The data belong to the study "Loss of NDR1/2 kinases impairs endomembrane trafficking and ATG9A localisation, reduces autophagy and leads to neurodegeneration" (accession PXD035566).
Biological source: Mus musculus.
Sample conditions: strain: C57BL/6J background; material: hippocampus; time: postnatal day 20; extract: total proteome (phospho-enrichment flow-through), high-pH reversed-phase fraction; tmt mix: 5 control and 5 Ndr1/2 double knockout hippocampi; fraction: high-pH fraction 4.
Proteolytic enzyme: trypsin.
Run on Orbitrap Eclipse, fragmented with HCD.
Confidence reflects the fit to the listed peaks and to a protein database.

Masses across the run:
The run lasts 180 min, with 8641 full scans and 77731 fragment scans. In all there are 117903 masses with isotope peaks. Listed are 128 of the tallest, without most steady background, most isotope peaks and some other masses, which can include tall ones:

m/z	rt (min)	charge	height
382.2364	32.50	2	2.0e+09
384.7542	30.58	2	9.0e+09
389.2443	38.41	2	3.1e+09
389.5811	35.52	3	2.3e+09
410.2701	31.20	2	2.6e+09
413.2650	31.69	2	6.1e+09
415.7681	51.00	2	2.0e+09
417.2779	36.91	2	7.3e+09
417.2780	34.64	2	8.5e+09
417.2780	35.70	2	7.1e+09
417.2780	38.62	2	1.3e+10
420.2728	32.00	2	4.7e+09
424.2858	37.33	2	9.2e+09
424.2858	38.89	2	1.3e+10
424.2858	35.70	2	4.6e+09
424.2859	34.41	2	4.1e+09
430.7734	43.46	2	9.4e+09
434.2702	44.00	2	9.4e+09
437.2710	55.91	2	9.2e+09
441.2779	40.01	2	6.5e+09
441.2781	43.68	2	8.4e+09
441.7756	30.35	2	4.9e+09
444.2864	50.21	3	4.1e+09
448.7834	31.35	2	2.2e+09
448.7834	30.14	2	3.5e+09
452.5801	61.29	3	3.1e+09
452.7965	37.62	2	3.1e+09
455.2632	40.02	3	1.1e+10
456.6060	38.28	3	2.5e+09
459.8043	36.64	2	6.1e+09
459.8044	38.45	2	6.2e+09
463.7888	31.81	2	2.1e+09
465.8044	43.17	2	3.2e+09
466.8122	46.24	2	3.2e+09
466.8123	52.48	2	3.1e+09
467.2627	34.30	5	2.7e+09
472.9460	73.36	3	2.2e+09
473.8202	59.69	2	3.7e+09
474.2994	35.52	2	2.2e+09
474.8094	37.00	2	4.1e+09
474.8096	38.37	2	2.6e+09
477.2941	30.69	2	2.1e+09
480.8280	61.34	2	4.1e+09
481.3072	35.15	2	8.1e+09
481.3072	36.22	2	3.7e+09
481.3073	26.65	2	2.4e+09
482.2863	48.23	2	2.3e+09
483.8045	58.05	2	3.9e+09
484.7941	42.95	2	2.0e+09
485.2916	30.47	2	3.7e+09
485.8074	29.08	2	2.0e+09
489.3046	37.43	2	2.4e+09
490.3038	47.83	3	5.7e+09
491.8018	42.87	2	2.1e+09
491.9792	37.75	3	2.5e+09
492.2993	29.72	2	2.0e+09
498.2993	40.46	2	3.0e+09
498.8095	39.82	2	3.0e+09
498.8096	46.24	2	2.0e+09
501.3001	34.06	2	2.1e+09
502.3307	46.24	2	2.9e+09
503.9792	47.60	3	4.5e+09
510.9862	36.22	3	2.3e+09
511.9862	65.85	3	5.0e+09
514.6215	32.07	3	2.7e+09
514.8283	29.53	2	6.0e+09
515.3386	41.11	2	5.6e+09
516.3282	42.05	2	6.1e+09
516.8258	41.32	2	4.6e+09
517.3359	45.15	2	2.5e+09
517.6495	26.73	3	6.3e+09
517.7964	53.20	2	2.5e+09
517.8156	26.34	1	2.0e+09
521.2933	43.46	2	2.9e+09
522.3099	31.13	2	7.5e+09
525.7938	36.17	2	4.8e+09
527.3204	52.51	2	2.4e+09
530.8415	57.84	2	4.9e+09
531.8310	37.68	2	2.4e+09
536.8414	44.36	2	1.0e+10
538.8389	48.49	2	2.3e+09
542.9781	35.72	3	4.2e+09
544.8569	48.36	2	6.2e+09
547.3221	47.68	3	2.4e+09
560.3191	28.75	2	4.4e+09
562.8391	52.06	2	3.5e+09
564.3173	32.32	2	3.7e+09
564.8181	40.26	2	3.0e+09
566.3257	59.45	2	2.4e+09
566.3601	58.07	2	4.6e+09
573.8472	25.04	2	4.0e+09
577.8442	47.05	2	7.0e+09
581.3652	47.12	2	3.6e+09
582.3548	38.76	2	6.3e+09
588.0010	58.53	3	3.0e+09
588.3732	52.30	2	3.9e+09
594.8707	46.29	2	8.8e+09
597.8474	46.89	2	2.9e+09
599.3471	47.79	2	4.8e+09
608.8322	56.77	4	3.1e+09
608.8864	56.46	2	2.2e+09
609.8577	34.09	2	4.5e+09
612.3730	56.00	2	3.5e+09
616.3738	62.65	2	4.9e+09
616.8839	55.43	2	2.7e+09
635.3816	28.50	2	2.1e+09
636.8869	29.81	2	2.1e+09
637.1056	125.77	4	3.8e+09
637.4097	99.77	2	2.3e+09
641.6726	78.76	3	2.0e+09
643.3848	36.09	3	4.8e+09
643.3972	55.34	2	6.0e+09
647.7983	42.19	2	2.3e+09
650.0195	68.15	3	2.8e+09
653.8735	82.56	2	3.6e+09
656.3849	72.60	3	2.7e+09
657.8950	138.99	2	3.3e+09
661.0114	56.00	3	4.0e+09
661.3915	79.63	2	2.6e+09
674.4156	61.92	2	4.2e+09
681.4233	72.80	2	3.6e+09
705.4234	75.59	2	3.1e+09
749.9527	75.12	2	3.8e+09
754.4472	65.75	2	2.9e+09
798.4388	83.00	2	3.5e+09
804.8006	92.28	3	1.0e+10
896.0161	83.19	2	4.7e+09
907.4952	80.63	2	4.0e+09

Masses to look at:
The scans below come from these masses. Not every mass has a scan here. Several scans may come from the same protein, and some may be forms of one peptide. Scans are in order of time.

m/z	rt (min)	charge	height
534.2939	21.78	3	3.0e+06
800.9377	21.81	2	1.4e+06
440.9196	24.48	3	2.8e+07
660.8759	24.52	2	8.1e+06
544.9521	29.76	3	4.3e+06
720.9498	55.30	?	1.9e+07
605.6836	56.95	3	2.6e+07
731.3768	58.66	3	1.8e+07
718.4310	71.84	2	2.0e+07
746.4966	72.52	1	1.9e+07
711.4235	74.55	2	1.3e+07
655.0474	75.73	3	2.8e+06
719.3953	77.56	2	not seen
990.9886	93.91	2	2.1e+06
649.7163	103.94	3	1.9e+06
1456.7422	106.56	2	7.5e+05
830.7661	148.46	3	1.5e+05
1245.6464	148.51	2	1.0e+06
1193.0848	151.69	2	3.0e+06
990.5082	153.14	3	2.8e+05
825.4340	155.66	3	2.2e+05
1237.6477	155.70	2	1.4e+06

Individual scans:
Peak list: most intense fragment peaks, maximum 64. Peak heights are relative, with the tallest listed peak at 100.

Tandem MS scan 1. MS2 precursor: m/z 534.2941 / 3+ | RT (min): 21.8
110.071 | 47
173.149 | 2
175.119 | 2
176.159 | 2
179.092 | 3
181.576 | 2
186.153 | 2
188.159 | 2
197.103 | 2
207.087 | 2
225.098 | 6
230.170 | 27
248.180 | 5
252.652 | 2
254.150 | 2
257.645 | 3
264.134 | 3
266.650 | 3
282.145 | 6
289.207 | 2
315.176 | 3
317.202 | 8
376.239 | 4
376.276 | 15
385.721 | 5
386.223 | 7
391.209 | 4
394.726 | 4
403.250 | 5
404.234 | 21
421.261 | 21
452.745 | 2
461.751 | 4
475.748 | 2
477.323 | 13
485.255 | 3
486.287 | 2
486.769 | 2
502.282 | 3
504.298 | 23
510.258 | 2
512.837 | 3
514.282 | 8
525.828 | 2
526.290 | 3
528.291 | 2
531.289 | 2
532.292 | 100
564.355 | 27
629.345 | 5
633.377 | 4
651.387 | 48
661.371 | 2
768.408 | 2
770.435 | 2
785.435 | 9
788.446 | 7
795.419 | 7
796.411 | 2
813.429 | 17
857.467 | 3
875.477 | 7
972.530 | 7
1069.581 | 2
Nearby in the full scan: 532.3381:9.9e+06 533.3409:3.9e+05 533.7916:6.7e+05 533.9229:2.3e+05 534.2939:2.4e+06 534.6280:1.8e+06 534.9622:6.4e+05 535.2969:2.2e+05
Call: (+229.16)-SSQPPSHSSTK(+229.16)
ID confidence: confident, 99%
Other candidates: none in contention
From: Arf-GAP domain and FG repeat-containing protein 2 (Agfg2, Q80WC7)
Annotation:
* 110.071 = imm H
* 197.103 = int SH-CO
* 207.087 = int SH-H2O
* 225.098 = int SH
* 230.170 = cleaved tag
* 264.134 = int PPS-H2O
* 282.145 = int PPS
* 289.207 = a1
* 317.202 = b1
* 376.239 = a2
* 376.276 = y1
* 385.721 = y5-H2O^2
* 386.223 = b2-H2O
* 394.726 = y5^2
* 404.234 = b2
* 475.748 = b7^2
* 477.323 = y2
* 486.769 = y7^2
* 504.298 = a3
* 510.258 = b8-H2O^2
* 514.282 = b3-H2O
* 526.290 = y8-H2O^2
* 528.291 = parent-H2O^3
* 532.292 = b3
* 564.355 = y3
* 629.345 = b4
* 633.377 = y4-H2O
* 651.387 = y4
* 770.435 = y5-H2O
* 785.435 = a6
* 788.446 = y5
* 795.419 = b6-H2O
* 813.429 = b6
* 857.467 = y6-H2O
* 875.477 = y6
* 972.530 = y7
* 1069.581 = y8

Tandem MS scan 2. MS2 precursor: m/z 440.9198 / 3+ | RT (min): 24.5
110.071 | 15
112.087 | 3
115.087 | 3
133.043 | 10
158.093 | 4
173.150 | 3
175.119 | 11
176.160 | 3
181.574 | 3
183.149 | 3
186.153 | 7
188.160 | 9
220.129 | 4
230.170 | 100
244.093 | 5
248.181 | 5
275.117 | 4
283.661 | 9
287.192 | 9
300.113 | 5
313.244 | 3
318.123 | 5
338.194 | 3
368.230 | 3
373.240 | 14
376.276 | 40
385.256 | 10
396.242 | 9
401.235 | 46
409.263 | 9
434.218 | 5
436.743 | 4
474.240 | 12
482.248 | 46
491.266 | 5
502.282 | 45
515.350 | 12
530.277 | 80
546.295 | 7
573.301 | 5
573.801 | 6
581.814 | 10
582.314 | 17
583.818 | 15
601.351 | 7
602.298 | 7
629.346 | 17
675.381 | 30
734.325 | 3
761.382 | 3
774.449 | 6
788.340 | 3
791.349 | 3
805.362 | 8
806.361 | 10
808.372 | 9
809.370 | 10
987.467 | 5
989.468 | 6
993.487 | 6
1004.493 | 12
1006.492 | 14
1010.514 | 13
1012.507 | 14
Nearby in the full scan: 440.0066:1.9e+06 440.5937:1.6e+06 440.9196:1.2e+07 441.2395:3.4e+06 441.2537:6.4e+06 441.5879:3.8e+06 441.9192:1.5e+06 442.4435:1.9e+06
Call: (+229.16)-GNEVC(+57.02)RK(+229.16)
ID confidence: confident, 99%
Other candidates: none in contention
From: Arf-GAP domain and FG repeat-containing protein 2 (Agfg2, Q80WC7)
Annotation:
* 112.087 = imm R-NH3
* 133.043 = imm C(cam)
* 230.170 = cleaved tag
* 287.192 = b1
* 338.194 = y3-NH3^2
* 373.240 = a2
* 376.276 = y1
* 396.242 = y4^2
* 401.235 = b2
* 502.282 = a3
* 515.350 = y2-NH3
* 530.277 = b3
* 601.351 = a4
* 629.346 = b4
* 675.381 = y3-NH3
* 774.449 = y4-NH3

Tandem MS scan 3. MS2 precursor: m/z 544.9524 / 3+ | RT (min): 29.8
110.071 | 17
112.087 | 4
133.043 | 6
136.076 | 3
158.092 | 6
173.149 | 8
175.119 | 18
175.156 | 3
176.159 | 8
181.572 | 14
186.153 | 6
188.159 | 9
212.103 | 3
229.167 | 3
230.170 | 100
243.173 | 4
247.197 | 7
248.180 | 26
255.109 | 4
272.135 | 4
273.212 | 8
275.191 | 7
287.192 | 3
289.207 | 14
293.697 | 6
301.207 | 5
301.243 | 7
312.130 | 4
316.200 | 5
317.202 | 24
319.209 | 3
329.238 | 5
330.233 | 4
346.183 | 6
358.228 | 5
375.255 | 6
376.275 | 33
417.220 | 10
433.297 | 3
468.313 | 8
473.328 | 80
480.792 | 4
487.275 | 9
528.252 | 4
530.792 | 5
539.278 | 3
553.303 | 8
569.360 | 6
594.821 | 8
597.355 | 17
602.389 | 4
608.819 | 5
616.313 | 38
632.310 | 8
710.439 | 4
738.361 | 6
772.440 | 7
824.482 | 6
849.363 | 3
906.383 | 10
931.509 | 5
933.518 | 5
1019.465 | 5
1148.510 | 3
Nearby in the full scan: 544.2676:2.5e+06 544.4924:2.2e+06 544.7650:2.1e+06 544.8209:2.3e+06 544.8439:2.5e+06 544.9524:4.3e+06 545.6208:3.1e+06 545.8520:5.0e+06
Call: (+229.16)-VRELGGC(+57.02)SQAGNR
ID confidence: confident, 99%
Other candidates: none in contention
From: Arf-GAP domain and FG repeat-containing protein 2 (Agfg2, Q80WC7)
Annotation:
* 112.087 = imm R-NH3
* 133.043 = imm C(cam)
* 158.092 = y1-NH3
* 175.119 = y1
* 230.170 = cleaved tag
* 243.173 = b2^2
* 272.135 = y2-NH3
* 301.243 = a1
* 329.238 = b1
* 346.183 = y3
* 417.220 = y4
* 468.313 = b2-NH3
* 528.252 = y5-NH3
* 539.278 = parent-NH3^3
* 597.355 = b3-NH3
* 608.819 = b9^2
* 632.310 = y6
* 710.439 = b4-NH3
* 824.482 = b6-NH3
* 849.363 = y8
* 906.383 = y9
* 1019.465 = y10
* 1148.510 = y11

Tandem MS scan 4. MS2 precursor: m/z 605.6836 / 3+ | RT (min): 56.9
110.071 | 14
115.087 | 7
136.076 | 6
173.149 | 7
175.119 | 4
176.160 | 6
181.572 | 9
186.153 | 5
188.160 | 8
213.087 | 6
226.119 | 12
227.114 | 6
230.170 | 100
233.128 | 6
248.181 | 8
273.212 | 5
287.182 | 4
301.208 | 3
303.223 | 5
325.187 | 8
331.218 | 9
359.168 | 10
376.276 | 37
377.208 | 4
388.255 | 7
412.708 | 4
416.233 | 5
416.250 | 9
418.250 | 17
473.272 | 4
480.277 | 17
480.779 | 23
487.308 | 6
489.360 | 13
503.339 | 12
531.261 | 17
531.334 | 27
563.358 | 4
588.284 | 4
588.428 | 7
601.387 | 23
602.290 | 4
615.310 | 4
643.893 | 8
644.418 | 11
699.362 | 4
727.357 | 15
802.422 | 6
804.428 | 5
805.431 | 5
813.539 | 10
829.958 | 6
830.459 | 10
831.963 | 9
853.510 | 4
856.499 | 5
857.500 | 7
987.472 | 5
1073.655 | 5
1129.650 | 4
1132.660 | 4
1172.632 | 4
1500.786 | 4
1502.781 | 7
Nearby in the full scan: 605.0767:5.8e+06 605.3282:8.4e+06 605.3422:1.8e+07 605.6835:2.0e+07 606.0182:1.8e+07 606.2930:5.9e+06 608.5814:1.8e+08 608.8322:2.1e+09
Call: (+229.16)-TSLIPDSRDPQK(+229.16)
ID confidence: confident, 99%
Other candidates: none in contention
From: Arf-GAP domain and FG repeat-containing protein 2 (Agfg2, Q80WC7)
Annotation:
* 230.170 = cleaved tag
* 303.223 = a1
* 331.218 = b1
* 359.168 = int DSR
* 376.276 = y1
* 418.250 = b2
* 480.277 = y6^2
* 487.308 = y2-NH3
* 503.339 = a3
* 531.334 = b3
* 601.387 = y3
* 644.418 = b4
* 856.499 = b6

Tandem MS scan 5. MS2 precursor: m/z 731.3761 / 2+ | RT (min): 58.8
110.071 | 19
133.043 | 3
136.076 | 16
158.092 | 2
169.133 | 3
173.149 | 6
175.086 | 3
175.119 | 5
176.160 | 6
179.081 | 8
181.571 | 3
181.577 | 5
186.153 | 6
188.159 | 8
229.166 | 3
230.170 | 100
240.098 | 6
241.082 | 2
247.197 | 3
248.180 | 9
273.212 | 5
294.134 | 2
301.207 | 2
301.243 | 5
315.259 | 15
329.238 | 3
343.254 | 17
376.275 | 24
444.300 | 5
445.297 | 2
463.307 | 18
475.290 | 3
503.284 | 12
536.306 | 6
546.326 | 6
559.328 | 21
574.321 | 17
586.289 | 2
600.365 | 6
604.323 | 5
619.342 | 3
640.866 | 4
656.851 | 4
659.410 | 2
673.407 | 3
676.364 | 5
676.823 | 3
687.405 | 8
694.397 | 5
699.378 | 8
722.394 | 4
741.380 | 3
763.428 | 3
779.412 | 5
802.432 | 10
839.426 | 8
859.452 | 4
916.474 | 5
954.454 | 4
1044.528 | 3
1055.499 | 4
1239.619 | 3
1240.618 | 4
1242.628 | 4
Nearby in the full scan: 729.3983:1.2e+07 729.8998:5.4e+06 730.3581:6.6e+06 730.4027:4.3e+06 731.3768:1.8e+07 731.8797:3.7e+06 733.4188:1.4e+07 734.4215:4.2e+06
Call: (+229.16)-LTDYGM(+15.99)C(+57.02)K(+229.16)
ID confidence: confident, 99%
Other candidates: none in contention
From: Protein kinase C zeta type (Prkcz, Q02956) (or a close relative)
Annotation:
* 133.043 = imm C(cam)
* 136.076 = imm Y
* 230.170 = cleaved tag
* 315.259 = a1
* 343.254 = b1
* 376.275 = y1
* 444.300 = b2
* 536.306 = y2
* 559.328 = b3
* 619.342 = y3-CH4SO
* 676.364 = y4-CH4SO
* 694.397 = a4
* 699.378 = parent-CH4SO^2
* 722.394 = b4
* 779.412 = b5
* 839.426 = y5-CH4SO
* 954.454 = y6-CH4SO
* 1055.499 = y7-CH4SO
Likely interfering peptide: (+229.16)-LC(+57.02)ALDGGQEQQYHSK(+229.16) [z=3] - y2 463.307, b2 503.284, b3 574.321, y3 600.365, b4 687.405, y4 763.428, b5 802.432, b6 859.452, b7 916.474, b8 1044.528

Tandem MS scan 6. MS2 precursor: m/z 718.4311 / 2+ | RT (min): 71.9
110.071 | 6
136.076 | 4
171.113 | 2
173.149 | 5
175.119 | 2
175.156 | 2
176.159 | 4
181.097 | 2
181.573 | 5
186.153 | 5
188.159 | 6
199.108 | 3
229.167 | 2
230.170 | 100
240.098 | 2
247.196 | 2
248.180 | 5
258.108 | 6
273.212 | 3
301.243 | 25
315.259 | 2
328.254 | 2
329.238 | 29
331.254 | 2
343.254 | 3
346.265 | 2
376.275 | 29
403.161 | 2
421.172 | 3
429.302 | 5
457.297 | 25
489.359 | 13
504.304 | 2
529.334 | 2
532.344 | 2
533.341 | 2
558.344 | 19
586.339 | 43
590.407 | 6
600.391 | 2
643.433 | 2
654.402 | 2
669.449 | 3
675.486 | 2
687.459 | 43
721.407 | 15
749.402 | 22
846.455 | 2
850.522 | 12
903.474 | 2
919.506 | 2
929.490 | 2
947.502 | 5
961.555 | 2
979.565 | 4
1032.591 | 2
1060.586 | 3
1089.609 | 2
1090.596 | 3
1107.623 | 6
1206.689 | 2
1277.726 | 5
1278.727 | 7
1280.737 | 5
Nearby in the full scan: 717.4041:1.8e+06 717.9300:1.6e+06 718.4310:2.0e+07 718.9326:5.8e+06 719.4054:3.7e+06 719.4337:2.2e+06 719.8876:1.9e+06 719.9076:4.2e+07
Call: (+229.16)-VQEYPTLK(+229.16)
ID confidence: confident, 99%
Other candidates: none in contention
From: E3 ubiquitin-protein transferase MAEA (Maea, Q4VC33)
Annotation:
* 136.076 = imm Y
* 171.113 = int PT-CO
* 181.097 = int PT-H2O
* 199.108 = int PT
* 230.170 = cleaved tag
* 240.098 = int QE-H2O
* 258.108 = int QE
* 301.243 = a1
* 329.238 = b1
* 376.275 = y1
* 403.161 = int QEY-H2O
* 421.172 = int QEY
* 429.302 = a2
* 457.297 = b2
* 489.359 = y2
* 558.344 = a3
* 586.339 = b3
* 590.407 = y3
* 669.449 = y4-H2O
* 687.459 = y4
* 721.407 = a4
* 749.402 = b4
* 846.455 = b5
* 850.522 = y5
* 919.506 = a6
* 929.490 = b6-H2O
* 947.502 = b6
* 961.555 = y6-H2O
* 979.565 = y6
* 1032.591 = a7
* 1060.586 = b7
* 1089.609 = y7-H2O
* 1090.596 = y7-NH3
* 1107.623 = y7

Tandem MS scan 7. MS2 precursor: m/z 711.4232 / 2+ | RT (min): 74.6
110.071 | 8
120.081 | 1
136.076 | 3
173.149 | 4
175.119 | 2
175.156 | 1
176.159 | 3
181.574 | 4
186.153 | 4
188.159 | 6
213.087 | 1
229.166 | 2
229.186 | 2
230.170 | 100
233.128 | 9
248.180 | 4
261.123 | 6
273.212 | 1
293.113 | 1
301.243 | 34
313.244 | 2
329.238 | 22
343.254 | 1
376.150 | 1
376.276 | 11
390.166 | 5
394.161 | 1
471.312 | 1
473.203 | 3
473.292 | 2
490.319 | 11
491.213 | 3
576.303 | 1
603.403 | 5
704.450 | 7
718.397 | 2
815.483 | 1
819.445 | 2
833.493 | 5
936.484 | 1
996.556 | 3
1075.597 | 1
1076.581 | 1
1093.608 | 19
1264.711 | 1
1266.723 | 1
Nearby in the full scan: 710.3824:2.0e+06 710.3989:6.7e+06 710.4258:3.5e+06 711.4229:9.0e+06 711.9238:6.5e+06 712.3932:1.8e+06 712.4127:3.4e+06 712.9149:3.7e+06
Call: (+229.16)-VPYETLNK(+229.16)
ID confidence: confident, 99%
Other candidates: none in contention
From: E3 ubiquitin-protein transferase MAEA (Maea, Q4VC33)
Annotation:
* 136.076 = imm Y
* 230.170 = cleaved tag
* 233.128 = int PY-CO
* 261.123 = int PY
* 293.113 = int YE
* 301.243 = a1
* 329.238 = b1
* 376.150 = int YET-H2O
* 376.276 = y1
* 390.166 = int PYE
* 394.161 = int YET
* 473.292 = y2-NH3
* 490.319 = y2
* 491.213 = int PYET
* 603.403 = y3
* 704.450 = y4
* 718.397 = b4
* 815.483 = y5-H2O
* 819.445 = b5
* 833.493 = y5
* 996.556 = y6
* 1075.597 = y7-H2O
* 1076.581 = y7-NH3
* 1093.608 = y7

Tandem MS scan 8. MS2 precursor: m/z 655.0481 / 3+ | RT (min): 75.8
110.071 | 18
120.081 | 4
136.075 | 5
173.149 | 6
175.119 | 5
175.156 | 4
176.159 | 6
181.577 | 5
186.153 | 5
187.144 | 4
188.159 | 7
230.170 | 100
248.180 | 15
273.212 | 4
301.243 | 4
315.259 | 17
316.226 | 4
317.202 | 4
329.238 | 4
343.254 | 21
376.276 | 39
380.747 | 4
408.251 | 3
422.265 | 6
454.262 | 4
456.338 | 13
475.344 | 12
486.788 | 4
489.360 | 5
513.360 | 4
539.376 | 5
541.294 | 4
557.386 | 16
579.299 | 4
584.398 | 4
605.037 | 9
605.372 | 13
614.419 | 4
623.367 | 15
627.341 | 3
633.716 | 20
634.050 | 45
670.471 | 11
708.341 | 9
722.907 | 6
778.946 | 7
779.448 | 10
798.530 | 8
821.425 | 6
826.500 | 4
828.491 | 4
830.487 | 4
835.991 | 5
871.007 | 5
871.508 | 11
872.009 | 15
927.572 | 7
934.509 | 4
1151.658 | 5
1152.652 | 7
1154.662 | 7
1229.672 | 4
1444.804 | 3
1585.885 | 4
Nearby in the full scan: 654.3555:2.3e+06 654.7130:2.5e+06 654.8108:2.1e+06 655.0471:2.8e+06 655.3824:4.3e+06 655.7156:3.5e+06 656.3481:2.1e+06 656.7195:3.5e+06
Call: (+229.16)-IITLQEEM(+15.99)ERVK(+229.16)
ID confidence: confident, 99%
Other candidates: none in contention
From: Protein RUFY3 (Rufy3, Q9D394)
Annotation:
* 230.170 = cleaved tag
* 315.259 = a1
* 316.226 = y3^2
* 343.254 = b1
* 376.276 = y1
* 380.747 = y4^2
* 422.265 = y5-CH4SO^2
* 454.262 = y5^2
* 456.338 = b2
* 475.344 = y2
* 539.376 = b3-H2O
* 557.386 = b3
* 614.419 = y3-NH3
* 633.716 = parent-CH4SO^3
* 634.050 = parent-CH4SO^3+i
* 670.471 = b4
* 798.530 = b5
* 927.572 = b6
* 1229.672 = y8-CH4SO

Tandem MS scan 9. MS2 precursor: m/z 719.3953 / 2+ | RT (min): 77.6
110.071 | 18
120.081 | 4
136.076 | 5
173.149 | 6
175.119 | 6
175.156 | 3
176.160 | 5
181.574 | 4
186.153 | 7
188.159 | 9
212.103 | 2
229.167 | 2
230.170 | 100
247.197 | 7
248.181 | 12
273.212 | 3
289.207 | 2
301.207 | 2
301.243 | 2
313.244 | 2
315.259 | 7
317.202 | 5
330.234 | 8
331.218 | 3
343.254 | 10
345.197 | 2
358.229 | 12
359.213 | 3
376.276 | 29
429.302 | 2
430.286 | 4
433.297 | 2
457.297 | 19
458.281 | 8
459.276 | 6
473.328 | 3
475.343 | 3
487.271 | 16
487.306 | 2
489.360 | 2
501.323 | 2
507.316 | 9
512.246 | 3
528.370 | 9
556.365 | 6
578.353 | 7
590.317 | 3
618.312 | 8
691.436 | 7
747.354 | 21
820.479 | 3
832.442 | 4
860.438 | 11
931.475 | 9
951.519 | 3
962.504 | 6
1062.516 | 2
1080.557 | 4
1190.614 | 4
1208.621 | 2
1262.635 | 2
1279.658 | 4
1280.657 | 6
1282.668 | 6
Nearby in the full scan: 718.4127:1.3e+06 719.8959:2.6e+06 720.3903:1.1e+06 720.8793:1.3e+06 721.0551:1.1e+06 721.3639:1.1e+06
Call: (+229.16)-QEMELAMK(+229.16)
ID confidence: confident, 99%
Other candidates: none in contention
From: Protein RUFY3 (Rufy3, Q9D394)
Annotation:
* 230.170 = cleaved tag
* 330.234 = a1
* 358.229 = b1
* 376.276 = y1
* 459.276 = a2
* 487.271 = b2
* 507.316 = y2
* 578.353 = y3
* 590.317 = a3
* 618.312 = b3
* 691.436 = y4
* 747.354 = b4
* 820.479 = y5
* 832.442 = a5
* 860.438 = b5
* 931.475 = b6
* 951.519 = y6
* 1062.516 = b7
* 1080.557 = y7

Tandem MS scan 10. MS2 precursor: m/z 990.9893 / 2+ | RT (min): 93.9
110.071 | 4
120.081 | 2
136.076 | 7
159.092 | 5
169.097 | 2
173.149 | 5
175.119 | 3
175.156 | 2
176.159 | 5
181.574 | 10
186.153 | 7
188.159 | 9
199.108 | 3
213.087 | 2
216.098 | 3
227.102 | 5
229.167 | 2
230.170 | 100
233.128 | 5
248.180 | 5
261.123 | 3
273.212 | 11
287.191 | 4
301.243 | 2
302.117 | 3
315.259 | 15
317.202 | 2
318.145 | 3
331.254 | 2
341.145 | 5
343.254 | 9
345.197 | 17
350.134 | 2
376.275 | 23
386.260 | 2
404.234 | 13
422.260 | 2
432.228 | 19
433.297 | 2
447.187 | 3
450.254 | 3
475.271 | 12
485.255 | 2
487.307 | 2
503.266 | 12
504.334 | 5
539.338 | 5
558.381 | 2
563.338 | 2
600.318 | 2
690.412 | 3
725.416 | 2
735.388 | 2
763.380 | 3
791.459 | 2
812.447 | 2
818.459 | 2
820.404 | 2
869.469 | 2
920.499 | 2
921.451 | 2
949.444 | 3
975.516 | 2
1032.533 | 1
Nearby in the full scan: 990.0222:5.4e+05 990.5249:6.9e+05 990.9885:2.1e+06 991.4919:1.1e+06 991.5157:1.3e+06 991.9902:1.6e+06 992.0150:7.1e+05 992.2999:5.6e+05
Call: (+229.16)-DSAPYGEYGSWYK(+229.16)
ID confidence: confident, 99%
Other candidates: none in contention
From: Kinesin light chain (Klc2, Q91YS4)
Annotation:
* 136.076 = imm Y
* 159.092 = imm W
* 230.170 = cleaved tag
* 317.202 = a1
* 318.145 = int PYG
* 345.197 = b1
* 350.134 = int YGE
* 376.275 = y1
* 404.234 = a2
* 432.228 = b2
* 447.187 = int PYGE
* 475.271 = a3
* 485.255 = b3-H2O
* 503.266 = b3
* 539.338 = y2
* 600.318 = b4
* 725.416 = y3
* 735.388 = a5
* 763.380 = b5
* 812.447 = y4
* 820.404 = b6
* 869.469 = y5
* 921.451 = a7
* 949.444 = b7
* 1032.533 = y6

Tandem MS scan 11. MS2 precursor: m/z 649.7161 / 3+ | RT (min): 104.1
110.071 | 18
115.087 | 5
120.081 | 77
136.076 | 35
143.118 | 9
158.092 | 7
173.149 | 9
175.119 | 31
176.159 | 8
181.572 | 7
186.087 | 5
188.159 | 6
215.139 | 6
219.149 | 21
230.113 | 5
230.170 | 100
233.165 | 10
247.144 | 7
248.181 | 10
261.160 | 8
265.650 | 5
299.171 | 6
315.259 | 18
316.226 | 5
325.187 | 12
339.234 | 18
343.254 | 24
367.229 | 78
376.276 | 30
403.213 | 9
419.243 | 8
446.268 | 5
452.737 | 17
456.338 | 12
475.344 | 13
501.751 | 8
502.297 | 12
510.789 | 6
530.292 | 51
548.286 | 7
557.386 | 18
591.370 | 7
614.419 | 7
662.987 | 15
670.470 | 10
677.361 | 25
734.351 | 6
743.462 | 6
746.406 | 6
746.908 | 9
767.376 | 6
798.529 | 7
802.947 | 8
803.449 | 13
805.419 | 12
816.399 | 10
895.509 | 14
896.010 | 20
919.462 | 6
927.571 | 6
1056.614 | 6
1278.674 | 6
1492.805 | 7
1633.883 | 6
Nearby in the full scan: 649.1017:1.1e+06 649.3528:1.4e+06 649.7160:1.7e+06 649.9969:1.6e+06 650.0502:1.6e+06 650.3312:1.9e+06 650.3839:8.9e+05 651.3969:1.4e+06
Compared with scan 8, this peptide measures about 16.00 Da lighter. The peaks in common include that scan's b2, b3, b4, b5, b6, y1, y2 and y3^2. Shifted by that mass, divided by the ion's charge: scan 8's y5^2 to 446.268.
Call: (+229.16)-IITLQEEMERVK(+229.16)
ID confidence: confident, 99%
Other candidates: none in contention
From: Protein RUFY3 (Rufy3, Q9D394)
Annotation:
* 230.170 = cleaved tag
* 315.259 = a1
* 316.226 = y3^2
* 343.254 = b1
* 376.276 = y1
* 446.268 = y5^2
* 456.338 = b2
* 475.344 = y2
* 510.789 = y6^2
* 557.386 = b3
* 614.419 = y3-NH3
* 670.470 = b4
* 743.462 = y4-NH3
* 746.406 = y10^2
* 746.908 = y10^2+i
* 798.529 = b5
* 802.947 = y11^2
* 803.449 = y11^2+i
* 927.571 = b6
* 1056.614 = b7

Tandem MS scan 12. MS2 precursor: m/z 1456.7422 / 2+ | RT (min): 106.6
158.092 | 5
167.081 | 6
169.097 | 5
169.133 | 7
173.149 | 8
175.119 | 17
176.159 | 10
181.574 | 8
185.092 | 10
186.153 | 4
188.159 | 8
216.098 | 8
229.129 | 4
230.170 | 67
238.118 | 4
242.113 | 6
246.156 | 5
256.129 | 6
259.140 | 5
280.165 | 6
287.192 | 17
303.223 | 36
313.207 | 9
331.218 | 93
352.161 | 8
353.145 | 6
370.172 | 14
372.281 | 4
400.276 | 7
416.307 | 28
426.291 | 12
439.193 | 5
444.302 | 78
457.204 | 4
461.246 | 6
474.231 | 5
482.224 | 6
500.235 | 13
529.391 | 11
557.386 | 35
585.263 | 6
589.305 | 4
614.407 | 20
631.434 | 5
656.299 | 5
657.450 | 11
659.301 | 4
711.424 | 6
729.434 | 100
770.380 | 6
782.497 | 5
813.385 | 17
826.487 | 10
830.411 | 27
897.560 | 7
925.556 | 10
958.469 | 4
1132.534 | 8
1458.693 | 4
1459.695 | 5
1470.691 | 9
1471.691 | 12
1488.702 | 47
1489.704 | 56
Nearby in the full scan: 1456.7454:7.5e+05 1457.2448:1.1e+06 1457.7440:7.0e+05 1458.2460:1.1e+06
Call: (+229.16)-TLLGDPVPSLSDPASTSSQPGSQSQAR
ID confidence: confident, 99%
Other candidates: none in contention
From: Arf-GAP domain and FG repeat-containing protein 2 (Agfg2, Q80WC7)
Annotation:
* 158.092 = y1-NH3
* 167.081 = int PS-H2O
* 169.097 = int PA
* 175.119 = y1
* 185.092 = int PS
* 216.098 = int SQ
* 229.129 = y2-NH3
* 230.170 = cleaved tag
* 238.118 = int PAS-H2O
* 242.113 = int PGS
* 246.156 = y2
* 256.129 = int PAS
* 303.223 = a1
* 331.218 = b1
* 370.172 = int SQPG
* 416.307 = a2
* 426.291 = b2-H2O
* 444.302 = b2
* 457.204 = int PGSQS
* 461.246 = y4
* 500.235 = int PSLSD
* 529.391 = a3
* 557.386 = b3
* 585.263 = int PGSQSQ
* 589.305 = y5
* 614.407 = b4
* 711.424 = b5-H2O
* 729.434 = b5
* 813.385 = y8-NH3
* 826.487 = b6
* 830.411 = y8
* 897.560 = a7
* 925.556 = b7
* 958.469 = y9
* 1132.534 = y11
* 1470.691 = y15-H2O
* 1471.691 = y15-H2O+i
* 1488.702 = y15
* 1489.704 = y15+i

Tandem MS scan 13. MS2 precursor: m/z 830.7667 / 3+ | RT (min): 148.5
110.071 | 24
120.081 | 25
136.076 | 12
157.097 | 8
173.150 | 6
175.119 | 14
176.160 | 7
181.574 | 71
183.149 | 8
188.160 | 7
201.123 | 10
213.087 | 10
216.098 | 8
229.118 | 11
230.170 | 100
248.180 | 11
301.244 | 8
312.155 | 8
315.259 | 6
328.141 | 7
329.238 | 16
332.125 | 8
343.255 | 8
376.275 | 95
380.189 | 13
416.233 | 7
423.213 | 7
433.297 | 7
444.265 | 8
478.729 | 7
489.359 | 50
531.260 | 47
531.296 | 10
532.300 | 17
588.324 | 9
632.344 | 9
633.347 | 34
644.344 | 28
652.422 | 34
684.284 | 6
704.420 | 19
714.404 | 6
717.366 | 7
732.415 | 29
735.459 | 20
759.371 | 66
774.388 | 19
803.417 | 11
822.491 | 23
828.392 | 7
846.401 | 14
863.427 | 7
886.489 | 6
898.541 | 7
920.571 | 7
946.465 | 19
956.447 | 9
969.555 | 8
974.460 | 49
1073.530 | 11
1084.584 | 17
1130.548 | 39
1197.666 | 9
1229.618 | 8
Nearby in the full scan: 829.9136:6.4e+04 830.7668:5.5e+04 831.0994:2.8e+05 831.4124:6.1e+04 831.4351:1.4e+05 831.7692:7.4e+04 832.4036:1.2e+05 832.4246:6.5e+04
Call: (+229.16)-GEDLDSQVGVIDFSM(+15.99)YLK(+229.16)
ID confidence: confident, 99%
Other candidates: none in contention
From: Protein RUFY3 (Rufy3, Q9D394) (or a close relative)
Annotation:
* 120.081 = imm F
* 136.076 = imm Y
* 157.097 = int VG
* 201.123 = int DL-CO
* 216.098 = int SQ
* 229.118 = int DL
* 230.170 = cleaved tag
* 376.275 = y1
* 416.233 = b2
* 489.359 = y2
* 531.260 = b3
* 644.344 = b4
* 652.422 = y3
* 735.459 = y4-CH4SO
* 759.371 = b5
* 822.491 = y5-CH4SO
* 828.392 = b6-H2O
* 846.401 = b6
* 886.489 = y5
* 946.465 = a7
* 956.447 = b7-H2O
* 969.555 = y6-CH4SO
* 974.460 = b7
* 1073.530 = b8
* 1084.584 = y7-CH4SO
* 1130.548 = b9
* 1197.666 = y8-CH4SO
* 1229.618 = b10

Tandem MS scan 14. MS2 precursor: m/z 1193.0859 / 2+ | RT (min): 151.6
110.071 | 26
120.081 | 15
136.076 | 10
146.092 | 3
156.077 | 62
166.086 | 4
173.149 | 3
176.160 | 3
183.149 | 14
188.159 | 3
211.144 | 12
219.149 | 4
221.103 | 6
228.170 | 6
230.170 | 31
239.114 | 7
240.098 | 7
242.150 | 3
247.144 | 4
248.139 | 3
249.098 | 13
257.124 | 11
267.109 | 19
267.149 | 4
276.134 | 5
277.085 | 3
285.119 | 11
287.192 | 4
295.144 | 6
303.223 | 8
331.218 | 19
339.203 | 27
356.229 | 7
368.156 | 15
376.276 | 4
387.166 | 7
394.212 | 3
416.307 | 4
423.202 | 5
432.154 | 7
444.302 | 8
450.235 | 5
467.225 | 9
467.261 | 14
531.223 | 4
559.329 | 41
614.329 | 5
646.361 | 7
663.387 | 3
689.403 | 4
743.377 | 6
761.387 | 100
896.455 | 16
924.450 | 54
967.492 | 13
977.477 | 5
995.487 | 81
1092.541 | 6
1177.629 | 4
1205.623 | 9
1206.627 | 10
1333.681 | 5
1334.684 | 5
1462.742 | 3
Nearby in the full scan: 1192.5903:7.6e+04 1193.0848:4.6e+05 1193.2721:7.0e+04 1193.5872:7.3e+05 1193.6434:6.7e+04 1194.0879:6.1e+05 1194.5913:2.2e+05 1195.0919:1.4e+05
Call: (+229.16)-TLDSDYAPLQQFFVVM(+15.99)EH
ID confidence: confident, 99%
Other candidates: none in contention
From: Protein RUFY3 (Rufy3, Q9D394)
Annotation:
* 110.071 = imm H
* 120.081 = imm F
* 136.076 = imm Y
* 156.077 = y1
* 183.149 = int PL-CO
* 211.144 = int PL
* 219.149 = int FV-CO
* 230.170 = cleaved tag
* 242.150 = int LQ
* 247.144 = int FV
* 248.139 = int QF-CO
* 257.124 = int QQ
* 267.109 = y2-H2O
* 267.149 = int FF-CO
* 276.134 = int QF
* 277.085 = int M(+15.99)E
* 285.119 = y2
* 295.144 = int FF
* 303.223 = a1
* 331.218 = b1
* 339.203 = int PLQ
* 368.156 = y3-CH4SO
* 394.212 = int FFV
* 416.307 = a2
* 423.202 = int QFF
* 432.154 = y3
* 444.302 = b2
* 467.225 = y4-CH4SO
* 467.261 = int PLQQ
* 531.223 = y4
* 559.329 = b3
* 614.329 = int PLQQF
* 646.361 = b4
* 743.377 = b5-H2O
* 761.387 = b5
* 896.455 = a6
* 924.450 = b6
* 967.492 = a7
* 977.477 = b7-H2O
* 995.487 = b7
* 1092.541 = b8
* 1177.629 = a9
* 1205.623 = b9
* 1206.627 = b9+i
* 1333.681 = b10
* 1334.684 = b10+i

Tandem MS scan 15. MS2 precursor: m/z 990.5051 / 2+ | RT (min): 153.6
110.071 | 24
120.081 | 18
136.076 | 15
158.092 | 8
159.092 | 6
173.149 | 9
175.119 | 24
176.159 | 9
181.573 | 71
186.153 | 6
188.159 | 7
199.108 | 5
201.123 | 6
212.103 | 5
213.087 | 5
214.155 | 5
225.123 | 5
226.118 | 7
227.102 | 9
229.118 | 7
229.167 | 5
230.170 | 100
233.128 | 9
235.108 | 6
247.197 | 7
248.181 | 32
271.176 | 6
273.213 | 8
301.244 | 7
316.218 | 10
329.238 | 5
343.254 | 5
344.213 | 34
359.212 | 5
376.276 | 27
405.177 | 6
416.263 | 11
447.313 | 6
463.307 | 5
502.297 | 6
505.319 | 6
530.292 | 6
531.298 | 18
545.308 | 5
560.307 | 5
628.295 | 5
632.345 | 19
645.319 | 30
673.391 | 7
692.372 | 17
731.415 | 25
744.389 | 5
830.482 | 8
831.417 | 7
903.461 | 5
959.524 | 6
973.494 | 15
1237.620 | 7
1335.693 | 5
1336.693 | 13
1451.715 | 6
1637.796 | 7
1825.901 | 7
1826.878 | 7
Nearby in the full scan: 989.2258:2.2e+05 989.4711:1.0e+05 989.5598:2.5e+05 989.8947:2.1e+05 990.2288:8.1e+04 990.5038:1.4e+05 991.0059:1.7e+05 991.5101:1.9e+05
Call: (+229.16)-NWDVSAALSDFEQLR
ID confidence: confident, 99%
Other candidates: none in contention
From: OTU domain-containing protein 7B (Otud7b, B2RUR8)
Annotation:
* 120.081 = imm F
* 158.092 = y1-NH3
* 159.092 = imm W
* 175.119 = y1
* 230.170 = cleaved tag
* 271.176 = y2-NH3
* 316.218 = a1
* 344.213 = b1
* 405.177 = int FEQ
* 416.263 = y3
* 502.297 = a2
* 530.292 = b2
* 545.308 = y4
* 628.295 = b3-NH3
* 645.319 = b3
* 692.372 = y5
* 744.389 = b4
* 831.417 = b5
* 973.494 = b7
* 1335.693 = y12

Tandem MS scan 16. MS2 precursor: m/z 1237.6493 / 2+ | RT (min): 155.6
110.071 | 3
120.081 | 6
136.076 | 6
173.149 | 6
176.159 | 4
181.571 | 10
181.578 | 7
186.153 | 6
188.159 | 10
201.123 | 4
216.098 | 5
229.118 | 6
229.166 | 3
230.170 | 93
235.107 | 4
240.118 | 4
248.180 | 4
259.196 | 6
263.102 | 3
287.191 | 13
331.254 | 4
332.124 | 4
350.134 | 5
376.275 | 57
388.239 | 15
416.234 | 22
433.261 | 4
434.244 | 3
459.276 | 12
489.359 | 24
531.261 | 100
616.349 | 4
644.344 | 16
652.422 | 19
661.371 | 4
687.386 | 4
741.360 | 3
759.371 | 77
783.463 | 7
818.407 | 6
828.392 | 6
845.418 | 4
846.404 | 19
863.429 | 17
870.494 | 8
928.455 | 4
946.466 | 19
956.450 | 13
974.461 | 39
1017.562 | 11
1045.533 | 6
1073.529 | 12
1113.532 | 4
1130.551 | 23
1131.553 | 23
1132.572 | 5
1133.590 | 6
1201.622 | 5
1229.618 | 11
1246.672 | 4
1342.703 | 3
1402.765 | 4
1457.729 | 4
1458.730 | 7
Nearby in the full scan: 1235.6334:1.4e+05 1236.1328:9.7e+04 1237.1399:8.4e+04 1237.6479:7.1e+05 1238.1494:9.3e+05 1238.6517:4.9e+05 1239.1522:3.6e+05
Compared with scan 13, the neutral mass is about 15.99 Da lighter. Shared peaks include scan 13's b6, b7, b8, b9, b10, y1, y2 and y3. Moved by the same mass: that scan's y5 to 870.494.
Call: (+229.16)-GEDLDSQVGVIDFSMYLK(+229.16)
ID confidence: confident, 99%
Other candidates: none in contention
From: Protein RUFY3 (Rufy3, Q9D394) (or a close relative)
Annotation:
* 120.081 = imm F
* 136.076 = imm Y
* 201.123 = int DL-CO
* 216.098 = int SQ
* 229.118 = int DL
* 230.170 = cleaved tag
* 235.107 = int FS
* 259.196 = a1
* 263.102 = int DF
* 287.191 = b1
* 332.124 = int DFS-H2O
* 350.134 = int DFS
* 376.275 = y1
* 388.239 = a2
* 416.234 = b2
* 489.359 = y2
* 531.261 = b3
* 616.349 = a4
* 644.344 = b4
* 652.422 = y3
* 741.360 = b5-H2O
* 759.371 = b5
* 783.463 = y4
* 818.407 = a6
* 828.392 = b6-H2O
* 846.404 = b6
* 870.494 = y5
* 946.466 = a7
* 956.450 = b7-H2O
* 974.461 = b7
* 1017.562 = y6
* 1045.533 = a8
* 1073.529 = b8
* 1113.532 = b9-NH3
* 1130.551 = b9
* 1131.553 = b9+i
* 1201.622 = a10
* 1229.618 = b10
* 1342.703 = b11
* 1457.729 = b12

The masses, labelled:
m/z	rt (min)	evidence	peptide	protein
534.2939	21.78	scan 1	(+229.16)-SSQPPSHSSTK(+229.16)	Agfg2
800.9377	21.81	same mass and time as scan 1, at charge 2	(+229.16)-SSQPPSHSSTK(+229.16)	Agfg2
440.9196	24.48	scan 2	(+229.16)-GNEVC(+57.02)RK(+229.16)	Agfg2
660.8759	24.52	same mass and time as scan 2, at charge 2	(+229.16)-GNEVC(+57.02)RK(+229.16)	Agfg2
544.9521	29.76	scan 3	(+229.16)-VRELGGC(+57.02)SQAGNR	Agfg2
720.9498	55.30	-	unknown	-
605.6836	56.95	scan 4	(+229.16)-TSLIPDSRDPQK(+229.16)	Agfg2
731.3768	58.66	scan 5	(+229.16)-LTDYGM(+15.99)C(+57.02)K(+229.16)	Prkcz (or a close relative)
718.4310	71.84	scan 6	(+229.16)-VQEYPTLK(+229.16)	Maea
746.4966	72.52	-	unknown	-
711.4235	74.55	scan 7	(+229.16)-VPYETLNK(+229.16)	Maea
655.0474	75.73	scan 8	(+229.16)-IITLQEEM(+15.99)ERVK(+229.16)	Rufy3
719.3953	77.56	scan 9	(+229.16)-QEMELAMK(+229.16)	Rufy3
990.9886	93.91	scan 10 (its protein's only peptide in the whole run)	(+229.16)-DSAPYGEYGSWYK(+229.16)	Klc2 (rests on one peptide)
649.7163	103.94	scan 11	(+229.16)-IITLQEEMERVK(+229.16)	Rufy3
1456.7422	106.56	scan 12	(+229.16)-TLLGDPVPSLSDPASTSSQPGSQSQAR	Agfg2
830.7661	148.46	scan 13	(+229.16)-GEDLDSQVGVIDFSM(+15.99)YLK(+229.16)	Rufy3 (or a close relative)
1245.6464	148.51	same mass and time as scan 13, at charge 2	(+229.16)-GEDLDSQVGVIDFSM(+15.99)YLK(+229.16)	Rufy3 (or a close relative)
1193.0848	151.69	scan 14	(+229.16)-TLDSDYAPLQQFFVVM(+15.99)EH	Rufy3
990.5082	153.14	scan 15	(+229.16)-NWDVSAALSDFEQLR	Otud7b
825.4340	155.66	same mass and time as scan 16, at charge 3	(+229.16)-GEDLDSQVGVIDFSMYLK(+229.16)	Rufy3 (or a close relative)
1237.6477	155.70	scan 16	(+229.16)-GEDLDSQVGVIDFSMYLK(+229.16)	Rufy3 (or a close relative)

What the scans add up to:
- Scans 1, 2, 3, 4 and 12: 5 peptides of Arf-GAP domain and FG repeat-containing protein 2 (Agfg2, Q80WC7). These scans cover residues 33-45, 103-109, 119-130, 178-204 and 211-221 of its 479 residues.
- Scans 6 and 7: 2 peptides of E3 ubiquitin-protein transferase MAEA (Maea, Q4VC33). These scans cover residues 16-31 of its 396 residues.
- Scans 8, 9, 11, 13, 14 and 16: 4 peptides of Protein RUFY3 (Rufy3, Q9D394). These scans cover residues 93-110, 226-243, 306-317 and 371-378 of its 469 residues. 1 of the peptides could also come from a close relative.